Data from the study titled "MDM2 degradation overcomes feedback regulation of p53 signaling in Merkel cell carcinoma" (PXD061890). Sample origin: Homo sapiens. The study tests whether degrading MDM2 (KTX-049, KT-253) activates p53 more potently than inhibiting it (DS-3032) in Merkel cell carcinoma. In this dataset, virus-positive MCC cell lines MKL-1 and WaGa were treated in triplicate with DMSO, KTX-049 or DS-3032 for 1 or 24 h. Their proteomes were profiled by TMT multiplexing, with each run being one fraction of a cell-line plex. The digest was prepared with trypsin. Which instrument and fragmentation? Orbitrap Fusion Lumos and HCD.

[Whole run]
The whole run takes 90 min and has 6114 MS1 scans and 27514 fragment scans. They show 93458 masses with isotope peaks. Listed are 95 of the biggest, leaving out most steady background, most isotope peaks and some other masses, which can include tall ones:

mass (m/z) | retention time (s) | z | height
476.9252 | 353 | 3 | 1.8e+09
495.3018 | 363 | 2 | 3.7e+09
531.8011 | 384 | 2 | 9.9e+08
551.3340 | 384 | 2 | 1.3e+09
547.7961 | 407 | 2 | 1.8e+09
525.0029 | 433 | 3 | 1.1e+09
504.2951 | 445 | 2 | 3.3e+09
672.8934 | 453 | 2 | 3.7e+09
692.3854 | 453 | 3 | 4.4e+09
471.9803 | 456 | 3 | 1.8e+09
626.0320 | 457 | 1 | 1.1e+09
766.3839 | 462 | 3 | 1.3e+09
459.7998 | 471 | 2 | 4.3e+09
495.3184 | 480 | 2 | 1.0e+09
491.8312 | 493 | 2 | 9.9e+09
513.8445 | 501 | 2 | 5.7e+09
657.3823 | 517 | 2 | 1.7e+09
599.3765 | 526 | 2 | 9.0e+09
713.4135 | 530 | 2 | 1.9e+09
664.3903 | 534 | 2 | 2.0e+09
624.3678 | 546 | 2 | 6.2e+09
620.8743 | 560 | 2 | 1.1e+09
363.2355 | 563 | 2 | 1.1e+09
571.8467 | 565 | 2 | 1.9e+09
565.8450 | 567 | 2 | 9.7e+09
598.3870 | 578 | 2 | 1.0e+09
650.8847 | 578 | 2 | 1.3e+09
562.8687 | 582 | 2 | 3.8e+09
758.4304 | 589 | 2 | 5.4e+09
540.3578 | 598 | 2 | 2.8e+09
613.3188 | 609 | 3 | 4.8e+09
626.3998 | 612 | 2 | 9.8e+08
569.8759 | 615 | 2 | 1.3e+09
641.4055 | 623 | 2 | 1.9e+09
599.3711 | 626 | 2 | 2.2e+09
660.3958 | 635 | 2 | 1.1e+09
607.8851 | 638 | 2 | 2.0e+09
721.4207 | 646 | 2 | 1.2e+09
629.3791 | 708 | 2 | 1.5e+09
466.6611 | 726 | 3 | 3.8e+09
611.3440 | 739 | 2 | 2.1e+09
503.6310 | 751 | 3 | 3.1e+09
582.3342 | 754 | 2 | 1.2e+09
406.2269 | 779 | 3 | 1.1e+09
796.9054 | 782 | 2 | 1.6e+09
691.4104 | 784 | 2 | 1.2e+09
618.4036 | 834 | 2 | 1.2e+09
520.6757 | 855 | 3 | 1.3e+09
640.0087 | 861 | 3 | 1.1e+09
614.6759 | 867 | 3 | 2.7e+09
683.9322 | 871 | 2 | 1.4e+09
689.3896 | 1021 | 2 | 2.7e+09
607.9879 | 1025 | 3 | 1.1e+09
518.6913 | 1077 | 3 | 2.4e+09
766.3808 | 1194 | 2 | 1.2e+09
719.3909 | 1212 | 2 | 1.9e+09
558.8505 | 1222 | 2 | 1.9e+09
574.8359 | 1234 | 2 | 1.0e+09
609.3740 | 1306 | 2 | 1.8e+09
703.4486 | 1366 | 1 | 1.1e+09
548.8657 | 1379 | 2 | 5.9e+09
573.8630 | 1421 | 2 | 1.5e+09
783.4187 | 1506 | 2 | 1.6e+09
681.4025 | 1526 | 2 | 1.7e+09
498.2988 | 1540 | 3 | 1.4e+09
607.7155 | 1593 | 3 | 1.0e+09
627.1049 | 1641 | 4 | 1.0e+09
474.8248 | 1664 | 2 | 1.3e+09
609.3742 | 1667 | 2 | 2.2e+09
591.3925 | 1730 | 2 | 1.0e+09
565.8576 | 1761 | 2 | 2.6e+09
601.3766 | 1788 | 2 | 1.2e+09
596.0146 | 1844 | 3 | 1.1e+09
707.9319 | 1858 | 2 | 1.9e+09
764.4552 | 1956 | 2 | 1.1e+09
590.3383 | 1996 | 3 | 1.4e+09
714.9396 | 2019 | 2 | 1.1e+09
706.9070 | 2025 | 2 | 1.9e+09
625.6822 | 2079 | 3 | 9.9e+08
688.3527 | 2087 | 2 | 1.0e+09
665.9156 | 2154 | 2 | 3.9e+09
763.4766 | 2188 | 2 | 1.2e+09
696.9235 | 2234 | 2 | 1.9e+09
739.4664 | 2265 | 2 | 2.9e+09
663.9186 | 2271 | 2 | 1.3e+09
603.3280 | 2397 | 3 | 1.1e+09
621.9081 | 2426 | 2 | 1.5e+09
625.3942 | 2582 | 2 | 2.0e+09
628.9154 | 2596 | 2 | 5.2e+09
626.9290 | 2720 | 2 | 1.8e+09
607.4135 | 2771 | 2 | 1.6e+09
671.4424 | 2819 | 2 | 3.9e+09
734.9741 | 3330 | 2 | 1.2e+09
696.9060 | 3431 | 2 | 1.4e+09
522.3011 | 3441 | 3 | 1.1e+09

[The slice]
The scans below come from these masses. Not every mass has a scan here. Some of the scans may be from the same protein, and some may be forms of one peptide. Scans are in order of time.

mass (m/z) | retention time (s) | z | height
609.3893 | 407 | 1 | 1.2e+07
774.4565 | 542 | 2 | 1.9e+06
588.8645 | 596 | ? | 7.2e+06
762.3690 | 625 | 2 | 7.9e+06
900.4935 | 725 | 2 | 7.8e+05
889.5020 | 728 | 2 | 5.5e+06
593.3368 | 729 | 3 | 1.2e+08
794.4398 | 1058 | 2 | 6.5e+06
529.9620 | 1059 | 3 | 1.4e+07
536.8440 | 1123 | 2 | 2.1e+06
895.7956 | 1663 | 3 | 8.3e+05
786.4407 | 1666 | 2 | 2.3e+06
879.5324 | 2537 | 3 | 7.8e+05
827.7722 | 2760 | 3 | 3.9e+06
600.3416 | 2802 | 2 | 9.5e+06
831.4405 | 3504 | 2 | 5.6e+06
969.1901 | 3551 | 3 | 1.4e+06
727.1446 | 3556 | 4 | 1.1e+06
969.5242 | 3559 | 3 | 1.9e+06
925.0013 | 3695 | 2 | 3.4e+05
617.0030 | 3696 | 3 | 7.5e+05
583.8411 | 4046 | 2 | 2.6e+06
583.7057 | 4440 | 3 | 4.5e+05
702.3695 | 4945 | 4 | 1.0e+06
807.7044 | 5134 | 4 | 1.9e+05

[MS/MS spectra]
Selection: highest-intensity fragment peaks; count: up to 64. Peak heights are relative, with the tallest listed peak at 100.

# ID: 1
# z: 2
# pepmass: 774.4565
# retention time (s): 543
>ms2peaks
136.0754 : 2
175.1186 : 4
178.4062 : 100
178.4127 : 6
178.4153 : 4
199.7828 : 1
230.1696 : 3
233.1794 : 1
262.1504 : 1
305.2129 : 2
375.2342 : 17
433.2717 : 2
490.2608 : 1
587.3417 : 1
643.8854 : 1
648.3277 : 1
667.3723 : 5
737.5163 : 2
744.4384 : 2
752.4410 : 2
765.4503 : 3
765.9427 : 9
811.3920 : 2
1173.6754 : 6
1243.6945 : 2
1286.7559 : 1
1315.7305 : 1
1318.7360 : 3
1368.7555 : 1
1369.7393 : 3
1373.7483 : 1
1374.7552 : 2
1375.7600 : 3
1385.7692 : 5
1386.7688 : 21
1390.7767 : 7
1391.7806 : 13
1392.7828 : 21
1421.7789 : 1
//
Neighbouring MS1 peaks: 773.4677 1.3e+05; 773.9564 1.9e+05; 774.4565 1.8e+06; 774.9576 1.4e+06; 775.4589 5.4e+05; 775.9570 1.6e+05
Fragment matches: 175.1186 y1, 262.1504 y2, 375.2342 y3, 490.2608 y4, 648.3277 y6, 811.3920 y7, 737.5163 b1, 1173.6754 b5, 587.3417 b5++, 1286.7559 b6, 643.8854 b6++, 765.4503 p-H2O++, 765.9427 p-NH3++, 136.0754 immonium Y, 305.2129 whole tag
Match: (+304.21)-K(+304.21)YGTDLSR
P(correct): 99%
Protein: Sodium/potassium-transporting ATPase subunit alpha-1 (ATP1A1, P05023)

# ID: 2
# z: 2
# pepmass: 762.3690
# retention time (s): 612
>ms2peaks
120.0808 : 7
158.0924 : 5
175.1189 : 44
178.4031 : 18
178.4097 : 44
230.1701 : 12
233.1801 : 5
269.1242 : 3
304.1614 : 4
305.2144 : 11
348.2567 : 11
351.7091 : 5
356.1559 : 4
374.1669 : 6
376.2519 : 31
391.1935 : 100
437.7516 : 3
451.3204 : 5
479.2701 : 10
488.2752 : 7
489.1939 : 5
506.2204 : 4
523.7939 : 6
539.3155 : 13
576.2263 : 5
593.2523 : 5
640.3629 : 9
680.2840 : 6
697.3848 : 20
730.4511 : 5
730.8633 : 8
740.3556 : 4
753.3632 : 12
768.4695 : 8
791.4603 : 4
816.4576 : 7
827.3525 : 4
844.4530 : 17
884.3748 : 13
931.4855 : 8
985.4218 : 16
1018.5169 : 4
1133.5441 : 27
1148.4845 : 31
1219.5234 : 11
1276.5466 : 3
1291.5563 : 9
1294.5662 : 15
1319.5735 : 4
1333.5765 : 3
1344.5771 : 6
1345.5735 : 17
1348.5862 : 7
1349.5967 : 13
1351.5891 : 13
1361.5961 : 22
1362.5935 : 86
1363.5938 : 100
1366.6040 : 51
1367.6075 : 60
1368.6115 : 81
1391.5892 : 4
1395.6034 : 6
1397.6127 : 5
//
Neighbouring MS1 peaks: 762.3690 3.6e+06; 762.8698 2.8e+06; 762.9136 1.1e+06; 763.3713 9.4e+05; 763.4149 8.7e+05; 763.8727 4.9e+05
Fragment matches: 175.1189 y1, 304.1614 y2, 391.1935 y3, 506.2204 y4, 593.2523 y5, 680.2840 y6, 827.3525 y7, 884.3748 y8, 985.4218 y9, 1148.4845 y10, 376.2519 b1, 539.3155 b2, 640.3629 b3, 697.3848 b4, 844.4530 b5, 931.4855 b6, 1018.5169 b7, 1133.5441 b8, 158.0924 y1-NH3, 374.1669 y3-NH3, 489.1939 y4-NH3, 576.2263 y5-NH3, 348.2567 a1, 816.4576 a5, 753.3632 p-H2O++, 120.0808 immonium F, 305.2144 whole tag
Match: (+304.21)-AYTGFSSN(+0.98)SER
P(correct): 99%
Protein: Protein phosphatase 1G (PPM1G, O15355)

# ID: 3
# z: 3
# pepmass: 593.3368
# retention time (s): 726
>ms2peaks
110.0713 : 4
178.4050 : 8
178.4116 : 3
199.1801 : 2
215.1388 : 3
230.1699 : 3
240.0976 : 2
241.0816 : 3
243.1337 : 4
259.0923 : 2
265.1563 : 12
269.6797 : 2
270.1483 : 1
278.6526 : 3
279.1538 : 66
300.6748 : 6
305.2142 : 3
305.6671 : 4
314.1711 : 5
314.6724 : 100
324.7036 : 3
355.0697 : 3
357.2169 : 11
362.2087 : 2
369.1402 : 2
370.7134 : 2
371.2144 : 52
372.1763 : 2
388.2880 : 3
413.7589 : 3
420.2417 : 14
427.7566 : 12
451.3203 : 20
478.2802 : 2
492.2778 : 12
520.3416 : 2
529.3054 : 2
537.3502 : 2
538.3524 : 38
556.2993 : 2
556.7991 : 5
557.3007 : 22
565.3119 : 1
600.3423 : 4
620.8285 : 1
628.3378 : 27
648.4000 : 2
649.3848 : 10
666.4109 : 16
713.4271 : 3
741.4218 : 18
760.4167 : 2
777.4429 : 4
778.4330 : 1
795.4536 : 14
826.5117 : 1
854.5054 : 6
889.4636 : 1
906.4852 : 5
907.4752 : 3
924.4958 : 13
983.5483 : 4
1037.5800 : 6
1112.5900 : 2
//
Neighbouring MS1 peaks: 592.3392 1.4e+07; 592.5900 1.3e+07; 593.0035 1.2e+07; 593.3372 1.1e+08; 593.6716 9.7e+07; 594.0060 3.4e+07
Fragment matches: 451.3203 y1, 538.3524 y2, 269.6797 y2++, 666.4109 y3, 795.4536 y4, 924.4958 y5, 1037.5800 y6, 420.2417 b1, 557.3007 b2, 279.1538 b2++, 628.3378 b3, 314.6724 b3++, 741.4218 b4, 371.2144 b4++, 854.5054 b5, 427.7566 b5++, 983.5483 b6, 492.2778 b6++, 1112.5900 b7, 556.7991 b7++, 620.8285 b8++, 520.3416 y2-H2O, 648.4000 y3-H2O, 649.3848 y3-NH3, 324.7036 y3-H2O++, 777.4429 y4-H2O, 778.4330 y4-NH3, 906.4852 y5-H2O, 907.4752 y5-NH3, 270.1483 b2-H2O++, 305.6671 b3-H2O++, 362.2087 b4-H2O++, 529.3054 a2, 600.3423 a3, 713.4271 a4, 826.5117 a5, 215.1388 internal LE-CO, 241.0816 internal EE-H2O, 243.1337 internal LE, 259.0923 internal EE, 372.1763 internal LEE, 110.0713 immonium H, 305.2142 whole tag
Match: (+304.21)-DHALLEEQSK(+304.21)
P(correct): 99%
Protein: Alpha-actinin-4 (ACTN4, O43707)

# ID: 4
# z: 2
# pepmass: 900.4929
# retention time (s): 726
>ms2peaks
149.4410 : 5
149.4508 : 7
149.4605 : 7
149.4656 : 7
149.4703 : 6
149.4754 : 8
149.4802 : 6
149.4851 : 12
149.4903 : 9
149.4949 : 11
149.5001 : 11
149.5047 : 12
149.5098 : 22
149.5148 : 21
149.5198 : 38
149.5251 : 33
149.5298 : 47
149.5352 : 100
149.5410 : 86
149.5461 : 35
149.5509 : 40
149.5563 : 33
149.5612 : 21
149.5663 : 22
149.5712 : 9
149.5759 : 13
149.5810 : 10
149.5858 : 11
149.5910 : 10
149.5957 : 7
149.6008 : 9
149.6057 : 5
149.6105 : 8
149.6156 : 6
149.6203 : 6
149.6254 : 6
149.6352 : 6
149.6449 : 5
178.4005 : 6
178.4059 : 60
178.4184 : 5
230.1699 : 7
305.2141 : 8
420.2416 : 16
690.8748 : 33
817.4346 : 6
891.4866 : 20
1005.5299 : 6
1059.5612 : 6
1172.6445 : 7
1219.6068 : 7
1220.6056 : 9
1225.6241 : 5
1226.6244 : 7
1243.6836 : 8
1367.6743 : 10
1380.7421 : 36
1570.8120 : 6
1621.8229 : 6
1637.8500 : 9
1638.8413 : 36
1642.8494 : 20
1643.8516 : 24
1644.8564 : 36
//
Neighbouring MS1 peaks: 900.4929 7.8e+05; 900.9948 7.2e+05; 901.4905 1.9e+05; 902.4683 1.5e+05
Fragment matches: 817.4346 y4, 1059.5612 y6, 1172.6445 y7, 1243.6836 y8, 1380.7421 y9, 690.8748 y9++, 420.2416 b1, 891.4866 p-H2O++, 305.2141 whole tag
Match: (+304.21)-DHALLEEQSK(+304.21) + a sodium ion in place of a proton (+21.982 Da) (site open)
P(correct): 40%
Protein: Alpha-actinin-4 (ACTN4, O43707), if the peptide is right

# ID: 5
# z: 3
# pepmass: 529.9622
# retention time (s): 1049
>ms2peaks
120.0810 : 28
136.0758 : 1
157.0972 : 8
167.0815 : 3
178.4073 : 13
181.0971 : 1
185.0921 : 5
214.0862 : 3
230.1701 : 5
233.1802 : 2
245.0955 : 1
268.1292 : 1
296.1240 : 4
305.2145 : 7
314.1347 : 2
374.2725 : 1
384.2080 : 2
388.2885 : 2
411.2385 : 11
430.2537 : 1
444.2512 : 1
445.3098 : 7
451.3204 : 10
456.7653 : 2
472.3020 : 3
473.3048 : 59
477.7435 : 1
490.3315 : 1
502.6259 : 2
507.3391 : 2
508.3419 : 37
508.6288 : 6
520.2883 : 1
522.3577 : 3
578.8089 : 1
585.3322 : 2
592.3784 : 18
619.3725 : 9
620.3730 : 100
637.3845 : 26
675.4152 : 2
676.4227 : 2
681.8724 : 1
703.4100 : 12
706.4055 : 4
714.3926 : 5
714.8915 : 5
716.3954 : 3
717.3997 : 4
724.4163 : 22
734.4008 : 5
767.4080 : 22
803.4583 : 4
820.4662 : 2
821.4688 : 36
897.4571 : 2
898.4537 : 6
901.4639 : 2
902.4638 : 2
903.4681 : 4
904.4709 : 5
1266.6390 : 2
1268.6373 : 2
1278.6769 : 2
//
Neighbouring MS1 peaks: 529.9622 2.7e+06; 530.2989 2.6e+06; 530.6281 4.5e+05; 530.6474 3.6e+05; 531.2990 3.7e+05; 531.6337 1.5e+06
Fragment matches: 451.3204 y1, 508.3419 y2, 637.3845 y3, 724.4163 y4, 821.4688 y5, 411.2385 y5++, 473.3048 b2, 620.3730 b3, 767.4080 b4, 490.3315 y2-H2O, 619.3725 y3-H2O, 706.4055 y4-H2O, 803.4583 y5-H2O, 703.4100 b4-CH4SO, 374.2725 a1, 445.3098 a2, 592.3784 a3, 508.6288 p-CH4SO+++, 157.0972 internal PS-CO, 167.0815 internal PS-H2O, 185.0921 internal PS, 245.0955 internal M(+15.99)P, 296.1240 internal PSE-H2O, 314.1347 internal PSE, 120.0810 immonium F, 305.2145 whole tag
Match: (+304.21)-PAFM(+15.99)PSEGK(+304.21)
P(correct): 99%
Protein: Alpha-actinin-4 (ACTN4, O43707) (or a close relative)

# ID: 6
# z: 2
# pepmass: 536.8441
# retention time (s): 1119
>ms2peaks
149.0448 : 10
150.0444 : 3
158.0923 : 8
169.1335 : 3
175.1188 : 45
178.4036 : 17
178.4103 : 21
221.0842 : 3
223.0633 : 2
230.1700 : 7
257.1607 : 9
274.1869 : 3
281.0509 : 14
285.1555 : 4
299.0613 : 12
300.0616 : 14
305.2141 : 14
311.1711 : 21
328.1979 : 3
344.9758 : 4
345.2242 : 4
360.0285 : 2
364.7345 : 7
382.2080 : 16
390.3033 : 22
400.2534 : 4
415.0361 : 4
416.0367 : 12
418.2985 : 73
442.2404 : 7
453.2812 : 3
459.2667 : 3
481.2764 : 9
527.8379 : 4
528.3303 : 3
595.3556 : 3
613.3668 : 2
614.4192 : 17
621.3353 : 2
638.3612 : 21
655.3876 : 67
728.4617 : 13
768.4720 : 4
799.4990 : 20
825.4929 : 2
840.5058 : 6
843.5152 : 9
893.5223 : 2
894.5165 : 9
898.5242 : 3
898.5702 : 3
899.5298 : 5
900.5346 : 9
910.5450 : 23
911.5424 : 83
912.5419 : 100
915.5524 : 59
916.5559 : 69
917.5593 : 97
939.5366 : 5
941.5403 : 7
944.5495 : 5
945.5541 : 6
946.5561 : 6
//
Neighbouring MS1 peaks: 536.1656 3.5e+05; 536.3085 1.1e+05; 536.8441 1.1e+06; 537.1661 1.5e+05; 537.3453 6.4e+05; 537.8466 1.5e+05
Fragment matches: no ion series assigned
Match: no peptide assigned

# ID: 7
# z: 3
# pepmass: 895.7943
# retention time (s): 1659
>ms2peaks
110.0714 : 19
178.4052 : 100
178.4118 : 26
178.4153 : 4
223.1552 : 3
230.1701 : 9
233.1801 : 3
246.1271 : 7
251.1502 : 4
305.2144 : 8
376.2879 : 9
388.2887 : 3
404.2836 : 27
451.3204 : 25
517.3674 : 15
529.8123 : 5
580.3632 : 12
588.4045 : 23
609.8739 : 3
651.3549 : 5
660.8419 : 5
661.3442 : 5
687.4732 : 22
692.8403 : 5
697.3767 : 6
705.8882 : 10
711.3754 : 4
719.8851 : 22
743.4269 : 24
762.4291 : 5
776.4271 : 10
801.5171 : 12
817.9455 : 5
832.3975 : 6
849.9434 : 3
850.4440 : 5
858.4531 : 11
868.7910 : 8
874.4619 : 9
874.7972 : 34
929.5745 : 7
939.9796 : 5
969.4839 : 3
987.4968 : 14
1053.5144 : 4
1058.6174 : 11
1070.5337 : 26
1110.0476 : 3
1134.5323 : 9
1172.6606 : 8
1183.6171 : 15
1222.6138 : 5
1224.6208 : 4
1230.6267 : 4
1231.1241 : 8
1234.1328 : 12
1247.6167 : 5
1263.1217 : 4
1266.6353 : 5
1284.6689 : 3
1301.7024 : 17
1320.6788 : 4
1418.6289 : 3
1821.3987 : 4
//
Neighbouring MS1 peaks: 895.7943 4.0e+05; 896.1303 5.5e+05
Fragment matches: 451.3204 y1, 580.3632 y2, 743.4269 y3, 858.4531 y4, 987.4968 y5, 1134.5323 y6, 1247.6167 y7, 692.8403 y8++, 404.2836 b1, 517.3674 b2, 588.4045 b3, 687.4732 b4, 801.5171 b5, 929.5745 b6, 1058.6174 b7, 1172.6606 b8, 1301.7024 b9, 719.8851 b10++, 776.4271 b11++, 849.9434 b12++, 1053.5144 b15++, 969.4839 y5-H2O, 1070.5337 y6-CH4SO, 1183.6171 y7-CH4SO, 1320.6788 y8-CH4SO, 660.8419 y8-CH4SO++, 1284.6689 b9-NH3, 711.3754 b10-NH3++, 376.2879 a1, 874.4619 p-CH4SO+++, 223.1552 internal HL-CO, 251.1502 internal HL, 110.0714 immonium H, 305.2144 whole tag, 661.3442 y8-CH4SO++ iso1, 850.4440 b12++ iso1
Match: (+304.21)-VLAVNQENEHLM(+15.99)EDYEK(+304.21)
P(correct): 99%
Protein: Alpha-actinin-4 (ACTN4, O43707)

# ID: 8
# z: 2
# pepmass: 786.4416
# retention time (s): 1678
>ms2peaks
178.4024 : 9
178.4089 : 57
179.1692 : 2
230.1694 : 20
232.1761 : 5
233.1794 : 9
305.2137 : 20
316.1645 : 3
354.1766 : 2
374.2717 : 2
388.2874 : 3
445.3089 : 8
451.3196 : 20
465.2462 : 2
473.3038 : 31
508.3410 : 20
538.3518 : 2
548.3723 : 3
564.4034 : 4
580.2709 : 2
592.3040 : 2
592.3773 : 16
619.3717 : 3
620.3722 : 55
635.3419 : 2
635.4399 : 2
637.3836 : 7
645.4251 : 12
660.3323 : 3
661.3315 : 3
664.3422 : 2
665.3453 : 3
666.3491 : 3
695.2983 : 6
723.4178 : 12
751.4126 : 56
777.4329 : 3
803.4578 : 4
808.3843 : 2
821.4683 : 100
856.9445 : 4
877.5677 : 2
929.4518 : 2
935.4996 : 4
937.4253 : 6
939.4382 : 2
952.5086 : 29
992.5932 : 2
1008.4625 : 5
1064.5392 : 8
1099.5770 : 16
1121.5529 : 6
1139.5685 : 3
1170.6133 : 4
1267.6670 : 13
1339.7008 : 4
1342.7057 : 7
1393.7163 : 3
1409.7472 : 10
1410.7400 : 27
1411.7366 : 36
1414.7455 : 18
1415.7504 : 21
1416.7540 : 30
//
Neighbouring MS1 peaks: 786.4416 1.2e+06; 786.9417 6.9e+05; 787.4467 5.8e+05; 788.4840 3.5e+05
Against scan 5, this peptide measures about 16.00 Da lighter. Shared peaks include that scan's b2, b3, y1, y2, y3 and y5. Moved by the same mass: that scan's b4 to 751.4126.
Fragment matches: 451.3196 y1, 508.3410 y2, 637.3836 y3, 821.4683 y5, 952.5086 y6, 1099.5770 y7, 1170.6133 y8, 473.3038 b2, 620.3722 b3, 751.4126 b4, 935.4996 b6, 1064.5392 b7, 1121.5529 b8, 619.3717 y3-H2O, 803.4578 y5-H2O, 374.2717 a1, 445.3089 a2, 592.3773 a3, 723.4178 a4, 777.4329 p-H2O++, 305.2137 whole tag
Match: (+304.21)-PAFMPSEGK(+304.21)
P(correct): 99%
Protein: Alpha-actinin-4 (ACTN4, O43707) (or a close relative)

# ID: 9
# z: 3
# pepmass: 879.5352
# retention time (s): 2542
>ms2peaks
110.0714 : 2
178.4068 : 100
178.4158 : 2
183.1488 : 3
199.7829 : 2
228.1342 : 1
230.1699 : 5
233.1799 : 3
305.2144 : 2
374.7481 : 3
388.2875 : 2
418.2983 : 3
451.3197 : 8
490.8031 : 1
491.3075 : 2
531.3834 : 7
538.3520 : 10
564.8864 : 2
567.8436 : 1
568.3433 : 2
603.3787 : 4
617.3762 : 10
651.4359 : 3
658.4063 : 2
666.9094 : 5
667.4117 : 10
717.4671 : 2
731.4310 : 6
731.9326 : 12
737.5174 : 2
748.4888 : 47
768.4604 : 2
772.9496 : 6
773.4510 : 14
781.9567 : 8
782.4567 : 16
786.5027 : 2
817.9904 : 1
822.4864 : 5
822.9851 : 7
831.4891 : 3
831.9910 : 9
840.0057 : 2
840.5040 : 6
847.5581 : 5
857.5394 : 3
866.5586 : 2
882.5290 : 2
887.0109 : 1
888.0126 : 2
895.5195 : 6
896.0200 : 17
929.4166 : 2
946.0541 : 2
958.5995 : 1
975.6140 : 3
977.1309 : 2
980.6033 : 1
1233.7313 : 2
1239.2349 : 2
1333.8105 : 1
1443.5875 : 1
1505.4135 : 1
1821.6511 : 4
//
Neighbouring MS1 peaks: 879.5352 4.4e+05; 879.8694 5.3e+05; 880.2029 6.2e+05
Fragment matches: 451.3197 y1, 538.3520 y2, 651.4359 y3, 748.4888 y4, 374.7481 y4++, 847.5581 y5, 975.6140 y6, 737.5174 b1, 866.5586 b2, 980.6033 b3, 490.8031 b3++, 567.8436 b5++, 617.3762 b6++, 666.9094 b7++, 731.4310 b8++, 781.9567 b9++, 831.4891 b10++, 895.5195 b11++, 772.9496 b9-H2O++, 822.4864 b10-H2O++, 887.0109 b11-NH3++, 305.2144 whole tag, 491.3075 b3++ iso1, 568.3433 b5++ iso1, 822.9851 b10-H2O++ iso1
Match: (+304.21)-K(+304.21)ENGPVVETVQVPLSK(+304.21)
P(correct): 99%
Protein: Polyribonucleotide nucleotidyltransferase 1, mitochondrial (PNPT1, Q8TCS8)

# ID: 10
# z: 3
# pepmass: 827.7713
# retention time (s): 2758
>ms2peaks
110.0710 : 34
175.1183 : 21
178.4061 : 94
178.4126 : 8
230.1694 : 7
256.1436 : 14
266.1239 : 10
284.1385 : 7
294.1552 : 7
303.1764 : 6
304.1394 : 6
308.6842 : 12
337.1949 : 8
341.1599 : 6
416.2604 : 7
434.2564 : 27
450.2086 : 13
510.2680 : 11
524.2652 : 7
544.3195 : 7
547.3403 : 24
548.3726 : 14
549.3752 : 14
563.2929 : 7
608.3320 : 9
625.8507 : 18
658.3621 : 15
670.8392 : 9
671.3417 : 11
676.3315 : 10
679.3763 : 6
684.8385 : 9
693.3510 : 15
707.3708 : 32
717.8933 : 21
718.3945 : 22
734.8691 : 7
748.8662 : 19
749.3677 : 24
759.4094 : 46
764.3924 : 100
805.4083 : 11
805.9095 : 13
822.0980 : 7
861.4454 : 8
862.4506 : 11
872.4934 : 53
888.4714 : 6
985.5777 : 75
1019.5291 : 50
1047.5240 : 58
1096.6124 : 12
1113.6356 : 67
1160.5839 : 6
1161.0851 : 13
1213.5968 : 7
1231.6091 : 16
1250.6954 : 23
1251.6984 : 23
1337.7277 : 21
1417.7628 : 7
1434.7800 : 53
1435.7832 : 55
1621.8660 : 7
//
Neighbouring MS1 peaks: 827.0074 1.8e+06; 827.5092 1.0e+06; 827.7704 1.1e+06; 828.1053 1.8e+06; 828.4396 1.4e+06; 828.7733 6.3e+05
Fragment matches: 175.1183 y1, 303.1764 y2, 416.2604 y3, 544.3195 y4, 658.3621 y5, 759.4094 y6, 872.4934 y7, 985.5777 y8, 1113.6356 y9, 1250.6954 y10, 625.8507 y10++, 1337.7277 y11, 1434.7800 y12, 717.8933 y12++, 434.2564 b1, 547.3403 b2, 707.3708 b3, 764.3924 b4, 861.4454 b5, 1047.5240 b6, 1231.6091 b8, 684.8385 b9++, 748.8662 b10++, 805.4083 b11++, 1096.6124 y9-NH3, 1417.7628 y12-NH3, 1213.5968 b8-H2O, 679.3763 a3, 1019.5291 a6, 822.0980 p-NH3+++, 256.1436 internal PW-CO, 266.1239 internal HQ, 284.1385 internal PW, 341.1599 internal GPW, 450.2086 internal PSHQ, 563.2929 internal PSHQL, 110.0710 immonium H, 718.3945 y12++ iso1, 749.3677 b10++ iso1, 805.9095 b11++ iso1, 1251.6984 y10 iso1, 1435.7832 y12 iso1
Match: (+304.21)-ELC(+57.02)GPWPSHQLLTNQLQR
P(correct): 99%
Protein: THO complex subunit 5 (THOC5, Q13769)

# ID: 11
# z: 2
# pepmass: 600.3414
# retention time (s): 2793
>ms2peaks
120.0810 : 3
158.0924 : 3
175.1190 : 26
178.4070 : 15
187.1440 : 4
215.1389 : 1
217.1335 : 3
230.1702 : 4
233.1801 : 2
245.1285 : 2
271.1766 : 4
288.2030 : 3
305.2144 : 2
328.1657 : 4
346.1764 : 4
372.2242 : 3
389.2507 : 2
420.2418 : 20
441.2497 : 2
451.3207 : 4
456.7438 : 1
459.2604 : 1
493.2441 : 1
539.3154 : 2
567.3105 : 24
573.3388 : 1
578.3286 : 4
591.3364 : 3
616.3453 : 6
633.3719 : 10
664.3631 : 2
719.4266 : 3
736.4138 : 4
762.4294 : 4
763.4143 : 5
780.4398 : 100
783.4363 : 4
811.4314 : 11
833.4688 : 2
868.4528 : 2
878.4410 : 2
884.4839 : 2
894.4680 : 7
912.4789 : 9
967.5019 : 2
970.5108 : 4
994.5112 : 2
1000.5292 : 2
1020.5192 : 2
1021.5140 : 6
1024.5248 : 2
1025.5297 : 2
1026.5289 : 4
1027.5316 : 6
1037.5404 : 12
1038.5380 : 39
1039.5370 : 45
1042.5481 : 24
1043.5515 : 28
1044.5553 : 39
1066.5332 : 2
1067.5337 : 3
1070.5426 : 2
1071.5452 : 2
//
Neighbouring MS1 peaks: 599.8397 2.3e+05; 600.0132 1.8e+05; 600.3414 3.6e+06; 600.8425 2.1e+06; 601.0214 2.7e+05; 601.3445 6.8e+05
Fragment matches: 175.1190 y1, 288.2030 y2, 389.2507 y3, 633.3719 y5, 780.4398 y6, 420.2418 b1, 567.3105 b2, 664.3631 b3, 811.4314 b4, 912.4789 b5, 158.0924 y1-NH3, 271.1766 y2-NH3, 372.2242 y3-NH3, 616.3453 y5-NH3, 762.4294 y6-H2O, 763.4143 y6-NH3, 894.4680 b5-H2O, 539.3154 a2, 783.4363 a4, 884.4839 a5, 591.3364 p-H2O++, 187.1440 internal TI-CO, 215.1389 internal TI, 217.1335 internal FP-CO, 245.1285 internal FP, 328.1657 internal PFT-H2O, 346.1764 internal PFT, 459.2604 internal PFTI, 493.2441 internal FPFT, 120.0810 immonium F, 305.2144 whole tag
Match: (+304.21)-DFPFTIR
P(correct): 99%
Protein: Polyribonucleotide nucleotidyltransferase 1, mitochondrial (PNPT1, Q8TCS8)

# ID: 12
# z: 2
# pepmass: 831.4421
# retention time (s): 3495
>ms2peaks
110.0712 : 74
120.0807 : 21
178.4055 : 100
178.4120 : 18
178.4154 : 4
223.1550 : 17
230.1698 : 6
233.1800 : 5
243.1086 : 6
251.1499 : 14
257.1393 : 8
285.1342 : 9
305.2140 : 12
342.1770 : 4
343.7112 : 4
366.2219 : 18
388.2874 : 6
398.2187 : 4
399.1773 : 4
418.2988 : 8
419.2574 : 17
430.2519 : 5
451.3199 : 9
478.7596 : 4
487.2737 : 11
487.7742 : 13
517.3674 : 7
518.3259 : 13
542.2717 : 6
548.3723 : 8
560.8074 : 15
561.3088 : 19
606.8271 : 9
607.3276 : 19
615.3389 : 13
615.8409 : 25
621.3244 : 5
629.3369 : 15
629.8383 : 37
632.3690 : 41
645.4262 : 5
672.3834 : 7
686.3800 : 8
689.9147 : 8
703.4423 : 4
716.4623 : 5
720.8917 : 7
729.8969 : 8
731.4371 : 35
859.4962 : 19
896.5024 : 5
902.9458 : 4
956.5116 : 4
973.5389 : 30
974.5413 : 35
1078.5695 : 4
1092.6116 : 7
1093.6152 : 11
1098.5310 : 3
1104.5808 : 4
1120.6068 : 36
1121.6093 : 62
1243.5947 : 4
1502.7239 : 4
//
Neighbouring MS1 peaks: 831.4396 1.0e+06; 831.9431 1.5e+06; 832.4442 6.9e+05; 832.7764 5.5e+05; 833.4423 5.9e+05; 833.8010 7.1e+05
Fragment matches: 542.2717 y4, 419.2574 b1, 518.3259 b2, 632.3690 b3, 731.4371 b4, 859.4962 b5, 973.5389 b6, 1120.6068 b7, 629.3369 b8++, 615.3389 b3-NH3, 956.5116 b6-NH3, 703.4423 a4, 1092.6116 a7, 342.1770 internal NVQ, 398.2187 internal FHI, 399.1773 internal NFH, 110.0712 immonium H, 120.0807 immonium F, 305.2140 whole tag, 974.5413 b6 iso1
Match: (+304.21)-NVNVQNFHISW
P(correct): 99%
Protein: Alpha-actinin-4 (ACTN4, O43707)

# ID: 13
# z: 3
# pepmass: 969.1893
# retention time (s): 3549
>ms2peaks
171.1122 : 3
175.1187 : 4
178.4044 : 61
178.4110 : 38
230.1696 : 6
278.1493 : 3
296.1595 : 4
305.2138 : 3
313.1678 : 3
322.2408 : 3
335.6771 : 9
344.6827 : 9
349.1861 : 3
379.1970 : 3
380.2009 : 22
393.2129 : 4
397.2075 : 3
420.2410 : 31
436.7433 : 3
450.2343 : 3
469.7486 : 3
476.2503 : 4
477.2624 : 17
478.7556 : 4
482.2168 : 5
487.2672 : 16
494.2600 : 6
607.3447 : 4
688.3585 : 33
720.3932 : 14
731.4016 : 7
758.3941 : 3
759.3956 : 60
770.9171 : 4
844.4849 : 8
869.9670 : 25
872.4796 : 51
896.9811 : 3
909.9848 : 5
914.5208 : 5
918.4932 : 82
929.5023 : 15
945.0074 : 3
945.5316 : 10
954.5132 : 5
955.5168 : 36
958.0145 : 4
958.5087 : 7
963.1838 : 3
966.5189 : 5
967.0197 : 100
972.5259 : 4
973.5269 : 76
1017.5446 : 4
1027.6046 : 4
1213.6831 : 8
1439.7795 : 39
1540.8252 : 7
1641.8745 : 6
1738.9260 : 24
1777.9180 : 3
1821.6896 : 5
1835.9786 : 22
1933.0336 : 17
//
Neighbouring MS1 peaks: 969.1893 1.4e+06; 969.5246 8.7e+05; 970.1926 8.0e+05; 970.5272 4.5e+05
Fragment matches: 175.1187 y1, 482.2168 y3, 914.5208 y4, 1027.6046 y5, 1213.6831 y6, 607.3447 y6++, 1439.7795 y8, 720.3932 y8++, 1540.8252 y9, 770.9171 y9++, 1641.8745 y10, 1738.9260 y11, 869.9670 y11++, 1835.9786 y12, 918.4932 y12++, 1933.0336 y13, 967.0197 y13++, 1017.5446 y14++, 420.2410 b1, 477.2624 b2, 688.3585 b4, 759.3956 b5, 872.4796 b6, 973.5269 b7, 909.9848 y12-NH3++, 958.0145 y13-H2O++, 958.5087 y13-NH3++, 955.5168 b7-H2O, 731.4016 a5, 844.4849 a6, 945.5316 a7, 963.1838 p-H2O+++, 278.1493 internal TPP-H2O, 296.1595 internal TPP, 393.2129 internal TPPP, 397.2075 internal PPTT, 494.2600 internal PPPTT, 305.2138 whole tag
Match: (+304.21)-DGPNALTPPPTTPEWIK(+304.21)FC(+57.02)R
P(correct): 99%
Protein: Sodium/potassium-transporting ATPase subunit alpha-1 (ATP1A1, P05023)

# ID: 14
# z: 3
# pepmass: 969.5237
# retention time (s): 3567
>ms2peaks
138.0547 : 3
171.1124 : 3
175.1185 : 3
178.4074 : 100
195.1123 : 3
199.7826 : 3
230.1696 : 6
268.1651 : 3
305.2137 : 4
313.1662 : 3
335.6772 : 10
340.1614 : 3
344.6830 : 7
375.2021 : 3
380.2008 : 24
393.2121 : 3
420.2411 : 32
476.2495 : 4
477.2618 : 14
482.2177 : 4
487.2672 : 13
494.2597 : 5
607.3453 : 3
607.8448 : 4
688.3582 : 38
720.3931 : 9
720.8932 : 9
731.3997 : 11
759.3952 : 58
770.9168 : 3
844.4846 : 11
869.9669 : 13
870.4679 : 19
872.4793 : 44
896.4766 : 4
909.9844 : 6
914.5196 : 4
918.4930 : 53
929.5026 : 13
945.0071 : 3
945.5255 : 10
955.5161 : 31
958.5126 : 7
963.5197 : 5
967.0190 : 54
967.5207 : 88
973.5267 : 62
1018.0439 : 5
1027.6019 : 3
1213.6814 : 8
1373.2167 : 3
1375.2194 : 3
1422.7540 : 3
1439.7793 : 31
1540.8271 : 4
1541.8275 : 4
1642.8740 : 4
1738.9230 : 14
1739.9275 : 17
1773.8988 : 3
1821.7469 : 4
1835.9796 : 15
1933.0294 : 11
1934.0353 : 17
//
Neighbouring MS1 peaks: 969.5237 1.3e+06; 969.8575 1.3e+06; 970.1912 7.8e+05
Fragment matches: 175.1185 y1, 482.2177 y3, 914.5196 y4, 1027.6019 y5, 1213.6814 y6, 607.3453 y6++, 1439.7793 y8, 720.3931 y8++, 1540.8271 y9, 770.9168 y9++, 1738.9230 y11, 869.9669 y11++, 1835.9796 y12, 918.4930 y12++, 1933.0294 y13, 967.0190 y13++, 420.2411 b1, 477.2618 b2, 688.3582 b4, 759.3952 b5, 872.4793 b6, 973.5267 b7, 1422.7540 y8-NH3, 909.9844 y12-NH3++, 958.5126 y13-NH3++, 955.5161 b7-H2O, 731.3997 a5, 844.4846 a6, 945.5255 a7, 963.5197 p-NH3+++, 195.1123 internal PP, 340.1614 internal GPNA, 393.2121 internal TPPP, 494.2597 internal PPPTT, 305.2137 whole tag, 607.8448 y6++ iso1, 720.8932 y8++ iso1, 870.4679 y11++ iso1, 967.5207 y13++ iso1, 1541.8275 y9 iso1, 1739.9275 y11 iso1, 1934.0353 y13 iso1
Match: (+304.21)-DGPNALTPPPTTPEWIK(+304.21)FC(+57.02)R isolated at M+1
P(correct): 99%
Protein: Sodium/potassium-transporting ATPase subunit alpha-1 (ATP1A1, P05023)

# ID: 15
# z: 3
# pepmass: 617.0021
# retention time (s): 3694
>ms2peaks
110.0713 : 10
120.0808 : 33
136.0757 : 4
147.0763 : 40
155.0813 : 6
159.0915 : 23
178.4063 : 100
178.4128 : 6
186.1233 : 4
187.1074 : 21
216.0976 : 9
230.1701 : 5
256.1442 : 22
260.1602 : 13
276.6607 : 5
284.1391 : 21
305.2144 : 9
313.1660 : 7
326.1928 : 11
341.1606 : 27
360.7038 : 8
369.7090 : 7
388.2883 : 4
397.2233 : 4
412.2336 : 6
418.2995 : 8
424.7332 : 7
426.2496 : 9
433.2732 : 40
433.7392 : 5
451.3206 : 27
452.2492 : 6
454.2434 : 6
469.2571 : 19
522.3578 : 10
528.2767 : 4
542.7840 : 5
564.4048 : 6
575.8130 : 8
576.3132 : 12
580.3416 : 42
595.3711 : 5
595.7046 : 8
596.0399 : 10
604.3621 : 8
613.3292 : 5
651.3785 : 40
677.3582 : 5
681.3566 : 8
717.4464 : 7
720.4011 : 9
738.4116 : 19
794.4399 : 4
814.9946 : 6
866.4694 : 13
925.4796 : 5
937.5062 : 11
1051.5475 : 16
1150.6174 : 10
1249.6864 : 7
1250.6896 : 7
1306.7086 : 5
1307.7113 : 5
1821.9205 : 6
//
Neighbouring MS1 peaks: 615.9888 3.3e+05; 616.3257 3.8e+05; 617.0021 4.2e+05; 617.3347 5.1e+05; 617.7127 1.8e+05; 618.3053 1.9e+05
Fragment matches: 147.0763 y1, 260.1602 y2, 433.2732 b1, 580.3416 b2, 651.3785 b3, 738.4116 b4, 866.4694 b5, 937.5062 b6, 1051.5475 b7, 1150.6174 b8, 1249.6864 b9, 1306.7086 b10, 720.4011 b4-H2O, 341.1606 internal GPW, 397.2233 internal PWI, 454.2434 internal GPWI, 120.0808 immonium F, 159.0915 immonium W, 305.2144 whole tag, 1250.6896 b9 iso1, 1307.7113 b10 iso1
Match: (+304.21)-QFASQANVVGPWIQ
P(correct): 99%
Protein: Alpha-actinin-4 (ACTN4, O43707)

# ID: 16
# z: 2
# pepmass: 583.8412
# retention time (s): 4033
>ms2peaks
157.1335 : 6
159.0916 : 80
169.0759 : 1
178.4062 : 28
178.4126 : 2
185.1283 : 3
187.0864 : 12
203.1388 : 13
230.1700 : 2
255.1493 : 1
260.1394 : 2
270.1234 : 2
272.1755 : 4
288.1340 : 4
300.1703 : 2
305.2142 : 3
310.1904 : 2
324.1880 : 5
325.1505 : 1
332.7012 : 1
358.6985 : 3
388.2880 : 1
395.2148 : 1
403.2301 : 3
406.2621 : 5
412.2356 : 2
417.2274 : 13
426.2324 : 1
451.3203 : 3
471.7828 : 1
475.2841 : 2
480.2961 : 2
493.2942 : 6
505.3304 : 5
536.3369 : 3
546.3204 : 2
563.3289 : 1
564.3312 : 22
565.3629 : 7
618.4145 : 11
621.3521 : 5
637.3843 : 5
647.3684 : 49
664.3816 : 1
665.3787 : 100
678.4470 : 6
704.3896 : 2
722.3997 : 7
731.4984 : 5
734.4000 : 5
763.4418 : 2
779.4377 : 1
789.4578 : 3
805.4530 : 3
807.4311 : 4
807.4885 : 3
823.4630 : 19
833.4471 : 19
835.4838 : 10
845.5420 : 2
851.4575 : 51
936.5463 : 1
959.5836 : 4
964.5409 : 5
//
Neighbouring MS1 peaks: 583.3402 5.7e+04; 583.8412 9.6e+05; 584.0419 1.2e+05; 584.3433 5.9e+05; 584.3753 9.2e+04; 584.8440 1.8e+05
Fragment matches: 203.1388 y2, 406.2621 b1, 493.2942 b2, 564.3312 b3, 665.3787 b4, 851.4575 b5, 964.5409 b6, 185.1283 y2-H2O, 475.2841 b2-H2O, 546.3204 b3-H2O, 647.3684 b4-H2O, 833.4471 b5-H2O, 536.3369 a3, 637.3843 a4, 823.4630 a5, 936.5463 a6, 260.1394 internal TW-CO, 270.1234 internal TW-H2O, 272.1755 internal WL-CO, 288.1340 internal TW, 300.1703 internal WL, 159.0916 immonium W, 305.2142 whole tag
Match: (+304.21)-TSATWLAL
P(correct): 99%
Protein: Sodium/potassium-transporting ATPase subunit alpha-1 (ATP1A1, P05023)

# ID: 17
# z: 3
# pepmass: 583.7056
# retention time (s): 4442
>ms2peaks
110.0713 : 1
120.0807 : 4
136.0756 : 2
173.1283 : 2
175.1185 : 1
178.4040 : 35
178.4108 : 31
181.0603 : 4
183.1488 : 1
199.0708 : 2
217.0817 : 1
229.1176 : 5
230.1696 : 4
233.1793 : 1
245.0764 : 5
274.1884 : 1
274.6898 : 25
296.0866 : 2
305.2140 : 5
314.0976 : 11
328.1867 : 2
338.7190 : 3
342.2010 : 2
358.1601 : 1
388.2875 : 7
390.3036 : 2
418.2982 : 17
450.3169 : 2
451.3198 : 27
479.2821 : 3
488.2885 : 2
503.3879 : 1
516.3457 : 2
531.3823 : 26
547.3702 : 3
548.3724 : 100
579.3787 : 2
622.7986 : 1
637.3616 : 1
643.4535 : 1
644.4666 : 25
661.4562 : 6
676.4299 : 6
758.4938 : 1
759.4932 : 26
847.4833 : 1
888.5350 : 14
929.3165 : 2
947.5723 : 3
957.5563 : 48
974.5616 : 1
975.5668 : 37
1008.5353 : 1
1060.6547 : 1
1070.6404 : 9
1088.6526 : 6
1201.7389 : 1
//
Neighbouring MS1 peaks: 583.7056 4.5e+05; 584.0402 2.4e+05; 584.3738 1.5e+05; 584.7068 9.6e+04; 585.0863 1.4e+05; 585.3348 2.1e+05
Fragment matches: 451.3198 y1, 548.3724 y2, 274.6898 y2++, 661.4562 y3, 418.2982 b1, 531.3823 b2, 644.4666 b3, 759.4932 b4, 888.5350 b5, 975.5668 b6, 1088.6526 b7, 1201.7389 b8, 957.5563 b6-H2O, 1070.6404 b7-H2O, 390.3036 a1, 503.3879 a2, 947.5723 a6, 1060.6547 a7, 199.0708 internal ES-H2O, 217.0817 internal ES, 229.1176 internal LD, 245.0764 internal DE, 342.2010 internal ILD, 358.1601 internal LDE, 305.2140 whole tag
Match: (+304.21)-IILDESIIPK(+304.21)
P(correct): 99%
Protein: BTB/POZ domain-containing protein 7 (BTBD7, Q9P203)

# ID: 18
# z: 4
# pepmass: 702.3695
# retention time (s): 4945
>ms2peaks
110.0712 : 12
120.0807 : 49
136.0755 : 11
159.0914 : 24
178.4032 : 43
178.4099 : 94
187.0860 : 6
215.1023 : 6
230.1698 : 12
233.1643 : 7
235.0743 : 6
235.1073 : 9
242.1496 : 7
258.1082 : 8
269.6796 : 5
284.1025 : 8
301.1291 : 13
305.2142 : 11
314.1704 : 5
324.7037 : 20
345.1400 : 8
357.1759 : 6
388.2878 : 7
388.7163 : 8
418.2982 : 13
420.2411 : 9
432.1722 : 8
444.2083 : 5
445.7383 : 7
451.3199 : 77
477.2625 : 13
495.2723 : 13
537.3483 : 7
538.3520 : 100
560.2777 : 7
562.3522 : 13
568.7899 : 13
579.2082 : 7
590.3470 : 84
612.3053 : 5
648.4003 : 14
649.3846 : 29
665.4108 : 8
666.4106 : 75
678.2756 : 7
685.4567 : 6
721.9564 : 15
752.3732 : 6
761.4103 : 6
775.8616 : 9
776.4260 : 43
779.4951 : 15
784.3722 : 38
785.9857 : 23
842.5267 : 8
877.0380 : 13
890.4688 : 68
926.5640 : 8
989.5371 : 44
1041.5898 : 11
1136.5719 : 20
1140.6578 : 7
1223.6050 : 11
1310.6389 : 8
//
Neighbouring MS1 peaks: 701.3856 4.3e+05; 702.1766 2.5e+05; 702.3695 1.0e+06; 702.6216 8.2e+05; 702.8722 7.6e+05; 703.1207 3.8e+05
Fragment matches: 451.3199 y1, 538.3520 y2, 269.6796 y2++, 666.4106 y3, 779.4951 y4, 926.5640 y5, 1041.5898 y6, 1140.6578 y7, 420.2411 b1, 477.2625 b2, 590.3470 b3, 776.4260 b4, 890.4688 b5, 989.5371 b6, 1136.5719 b7, 1223.6050 b8, 1310.6389 b9, 648.4003 y3-H2O, 649.3846 y3-NH3, 324.7037 y3-H2O++, 562.3522 a3, 215.1023 internal VD, 235.0743 internal M(+15.99)S, 242.1496 internal IQ, 258.1082 internal QE, 301.1291 internal WN, 314.1704 internal VVD, 345.1400 internal SQE, 357.1759 internal QEV, 432.1722 internal SSQE, 444.2083 internal SQEV, 120.0807 immonium F, 159.0914 immonium W, 305.2142 whole tag
Match: (+304.21)-DGIWNVM(+15.99)SSQEVVDFIQSK(+304.21)
P(correct): 99%
Protein: Protein phosphatase 1G (PPM1G, O15355)

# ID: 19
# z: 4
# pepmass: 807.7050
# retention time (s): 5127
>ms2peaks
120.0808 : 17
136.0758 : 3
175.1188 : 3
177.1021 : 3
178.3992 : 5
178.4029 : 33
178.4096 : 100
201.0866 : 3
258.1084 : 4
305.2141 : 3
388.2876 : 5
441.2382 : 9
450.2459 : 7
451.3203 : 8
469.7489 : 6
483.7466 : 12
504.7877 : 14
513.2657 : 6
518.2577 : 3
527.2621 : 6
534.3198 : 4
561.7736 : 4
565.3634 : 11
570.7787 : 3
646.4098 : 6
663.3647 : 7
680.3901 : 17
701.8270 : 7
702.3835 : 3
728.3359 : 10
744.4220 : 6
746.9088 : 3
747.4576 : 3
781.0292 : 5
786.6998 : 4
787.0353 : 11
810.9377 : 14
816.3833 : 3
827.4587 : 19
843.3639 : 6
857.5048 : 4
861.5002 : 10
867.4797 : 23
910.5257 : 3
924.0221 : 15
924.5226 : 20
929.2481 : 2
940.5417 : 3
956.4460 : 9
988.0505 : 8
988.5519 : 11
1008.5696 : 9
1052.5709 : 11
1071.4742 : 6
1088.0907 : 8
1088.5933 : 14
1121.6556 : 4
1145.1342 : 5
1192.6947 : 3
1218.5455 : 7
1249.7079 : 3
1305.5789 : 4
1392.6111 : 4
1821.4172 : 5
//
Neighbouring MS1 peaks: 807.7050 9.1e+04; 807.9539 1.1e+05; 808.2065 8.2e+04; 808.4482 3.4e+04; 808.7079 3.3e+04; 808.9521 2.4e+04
Fragment matches: 451.3203 y1, 565.3634 y2, 680.3901 y3, 827.4587 y4, 940.5417 y5, 744.4220 b4, 857.5048 b5, 746.9088 b10++, 810.9377 b11++, 867.4797 b12++, 924.0221 b13++, 988.0505 b14++, 1052.5709 b15++, 1088.0907 b16++, 663.3647 y3-NH3, 120.0808 immonium F, 305.2141 whole tag, 924.5226 b13++ iso1, 988.5519 b14++ iso1, 1088.5933 b16++ iso1
Match: (+304.21)-PNLDLLEQQHQLIQEALIFDNK(+304.21)
P(correct): 99%
Protein: Alpha-actinin-4 (ACTN4, O43707)

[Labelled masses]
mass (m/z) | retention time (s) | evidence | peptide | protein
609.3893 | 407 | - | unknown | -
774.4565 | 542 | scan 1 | (+304.21)-K(+304.21)YGTDLSR | ATP1A1
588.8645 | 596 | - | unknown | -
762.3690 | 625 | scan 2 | (+304.21)-AYTGFSSN(+0.98)SER | PPM1G
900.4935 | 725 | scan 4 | (+304.21)-DHALLEEQSK(+304.21), carrying a sodium ion in place of a proton (+21.982 Da) at an undetermined site (only a guess) | ACTN4, if the peptide is right
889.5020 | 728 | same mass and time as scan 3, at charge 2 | (+304.21)-DHALLEEQSK(+304.21) | ACTN4
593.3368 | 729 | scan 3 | (+304.21)-DHALLEEQSK(+304.21) | ACTN4
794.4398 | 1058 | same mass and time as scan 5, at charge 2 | (+304.21)-PAFM(+15.99)PSEGK(+304.21) | ACTN4 (or a close relative)
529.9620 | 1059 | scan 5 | (+304.21)-PAFM(+15.99)PSEGK(+304.21) | ACTN4 (or a close relative)
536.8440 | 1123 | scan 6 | unknown | -
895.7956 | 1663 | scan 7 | (+304.21)-VLAVNQENEHLM(+15.99)EDYEK(+304.21) | ACTN4
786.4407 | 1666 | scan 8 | (+304.21)-PAFMPSEGK(+304.21) | ACTN4 (or a close relative)
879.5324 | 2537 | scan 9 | (+304.21)-K(+304.21)ENGPVVETVQVPLSK(+304.21) | PNPT1
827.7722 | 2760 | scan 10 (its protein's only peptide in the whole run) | (+304.21)-ELC(+57.02)GPWPSHQLLTNQLQR | THOC5 (rests on one peptide)
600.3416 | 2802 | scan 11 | (+304.21)-DFPFTIR | PNPT1
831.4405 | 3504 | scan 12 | (+304.21)-NVNVQNFHISW | ACTN4
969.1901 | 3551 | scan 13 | (+304.21)-DGPNALTPPPTTPEWIK(+304.21)FC(+57.02)R | ATP1A1
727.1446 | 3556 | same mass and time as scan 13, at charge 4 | (+304.21)-DGPNALTPPPTTPEWIK(+304.21)FC(+57.02)R | ATP1A1
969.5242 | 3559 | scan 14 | (+304.21)-DGPNALTPPPTTPEWIK(+304.21)FC(+57.02)R isolated at M+1 | ATP1A1
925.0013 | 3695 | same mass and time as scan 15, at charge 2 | (+304.21)-QFASQANVVGPWIQ | ACTN4
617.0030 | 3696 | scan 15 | (+304.21)-QFASQANVVGPWIQ | ACTN4
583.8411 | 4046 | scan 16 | (+304.21)-TSATWLAL | ATP1A1
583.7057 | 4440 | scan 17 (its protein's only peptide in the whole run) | (+304.21)-IILDESIIPK(+304.21) | BTBD7 (rests on one peptide)
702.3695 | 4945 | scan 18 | (+304.21)-DGIWNVM(+15.99)SSQEVVDFIQSK(+304.21) | PPM1G
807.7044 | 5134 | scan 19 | (+304.21)-PNLDLLEQQHQLIQEALIFDNK(+304.21) | ACTN4

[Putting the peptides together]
- Scans 1, 13, 14 and 16: 3 peptides of Sodium/potassium-transporting ATPase subunit alpha-1 (ATP1A1, P05023). These scans cover residues 54-61, 75-94 and 414-421 of its 1023 residues.
- Scans 2 and 18: 2 peptides of Protein phosphatase 1G (PPM1G, O15355). These scans cover residues 210-220 and 441-459 of its 546 residues.
- Scans 3, 5, 7, 8, 12, 15 and 19: 6 peptides of Alpha-actinin-4 (ACTN4, O43707). These scans cover residues 182-192, 284-300, 370-378, 634-643, 653-666 and 702-723 of its 911 residues. 1 of the peptides could also come from a close relative. Scan 4 may belong here too.
- Scans 9 and 11: 2 peptides of Polyribonucleotide nucleotidyltransferase 1, mitochondrial (PNPT1, Q8TCS8). These scans cover residues 465-471 and 601-616 of its 783 residues.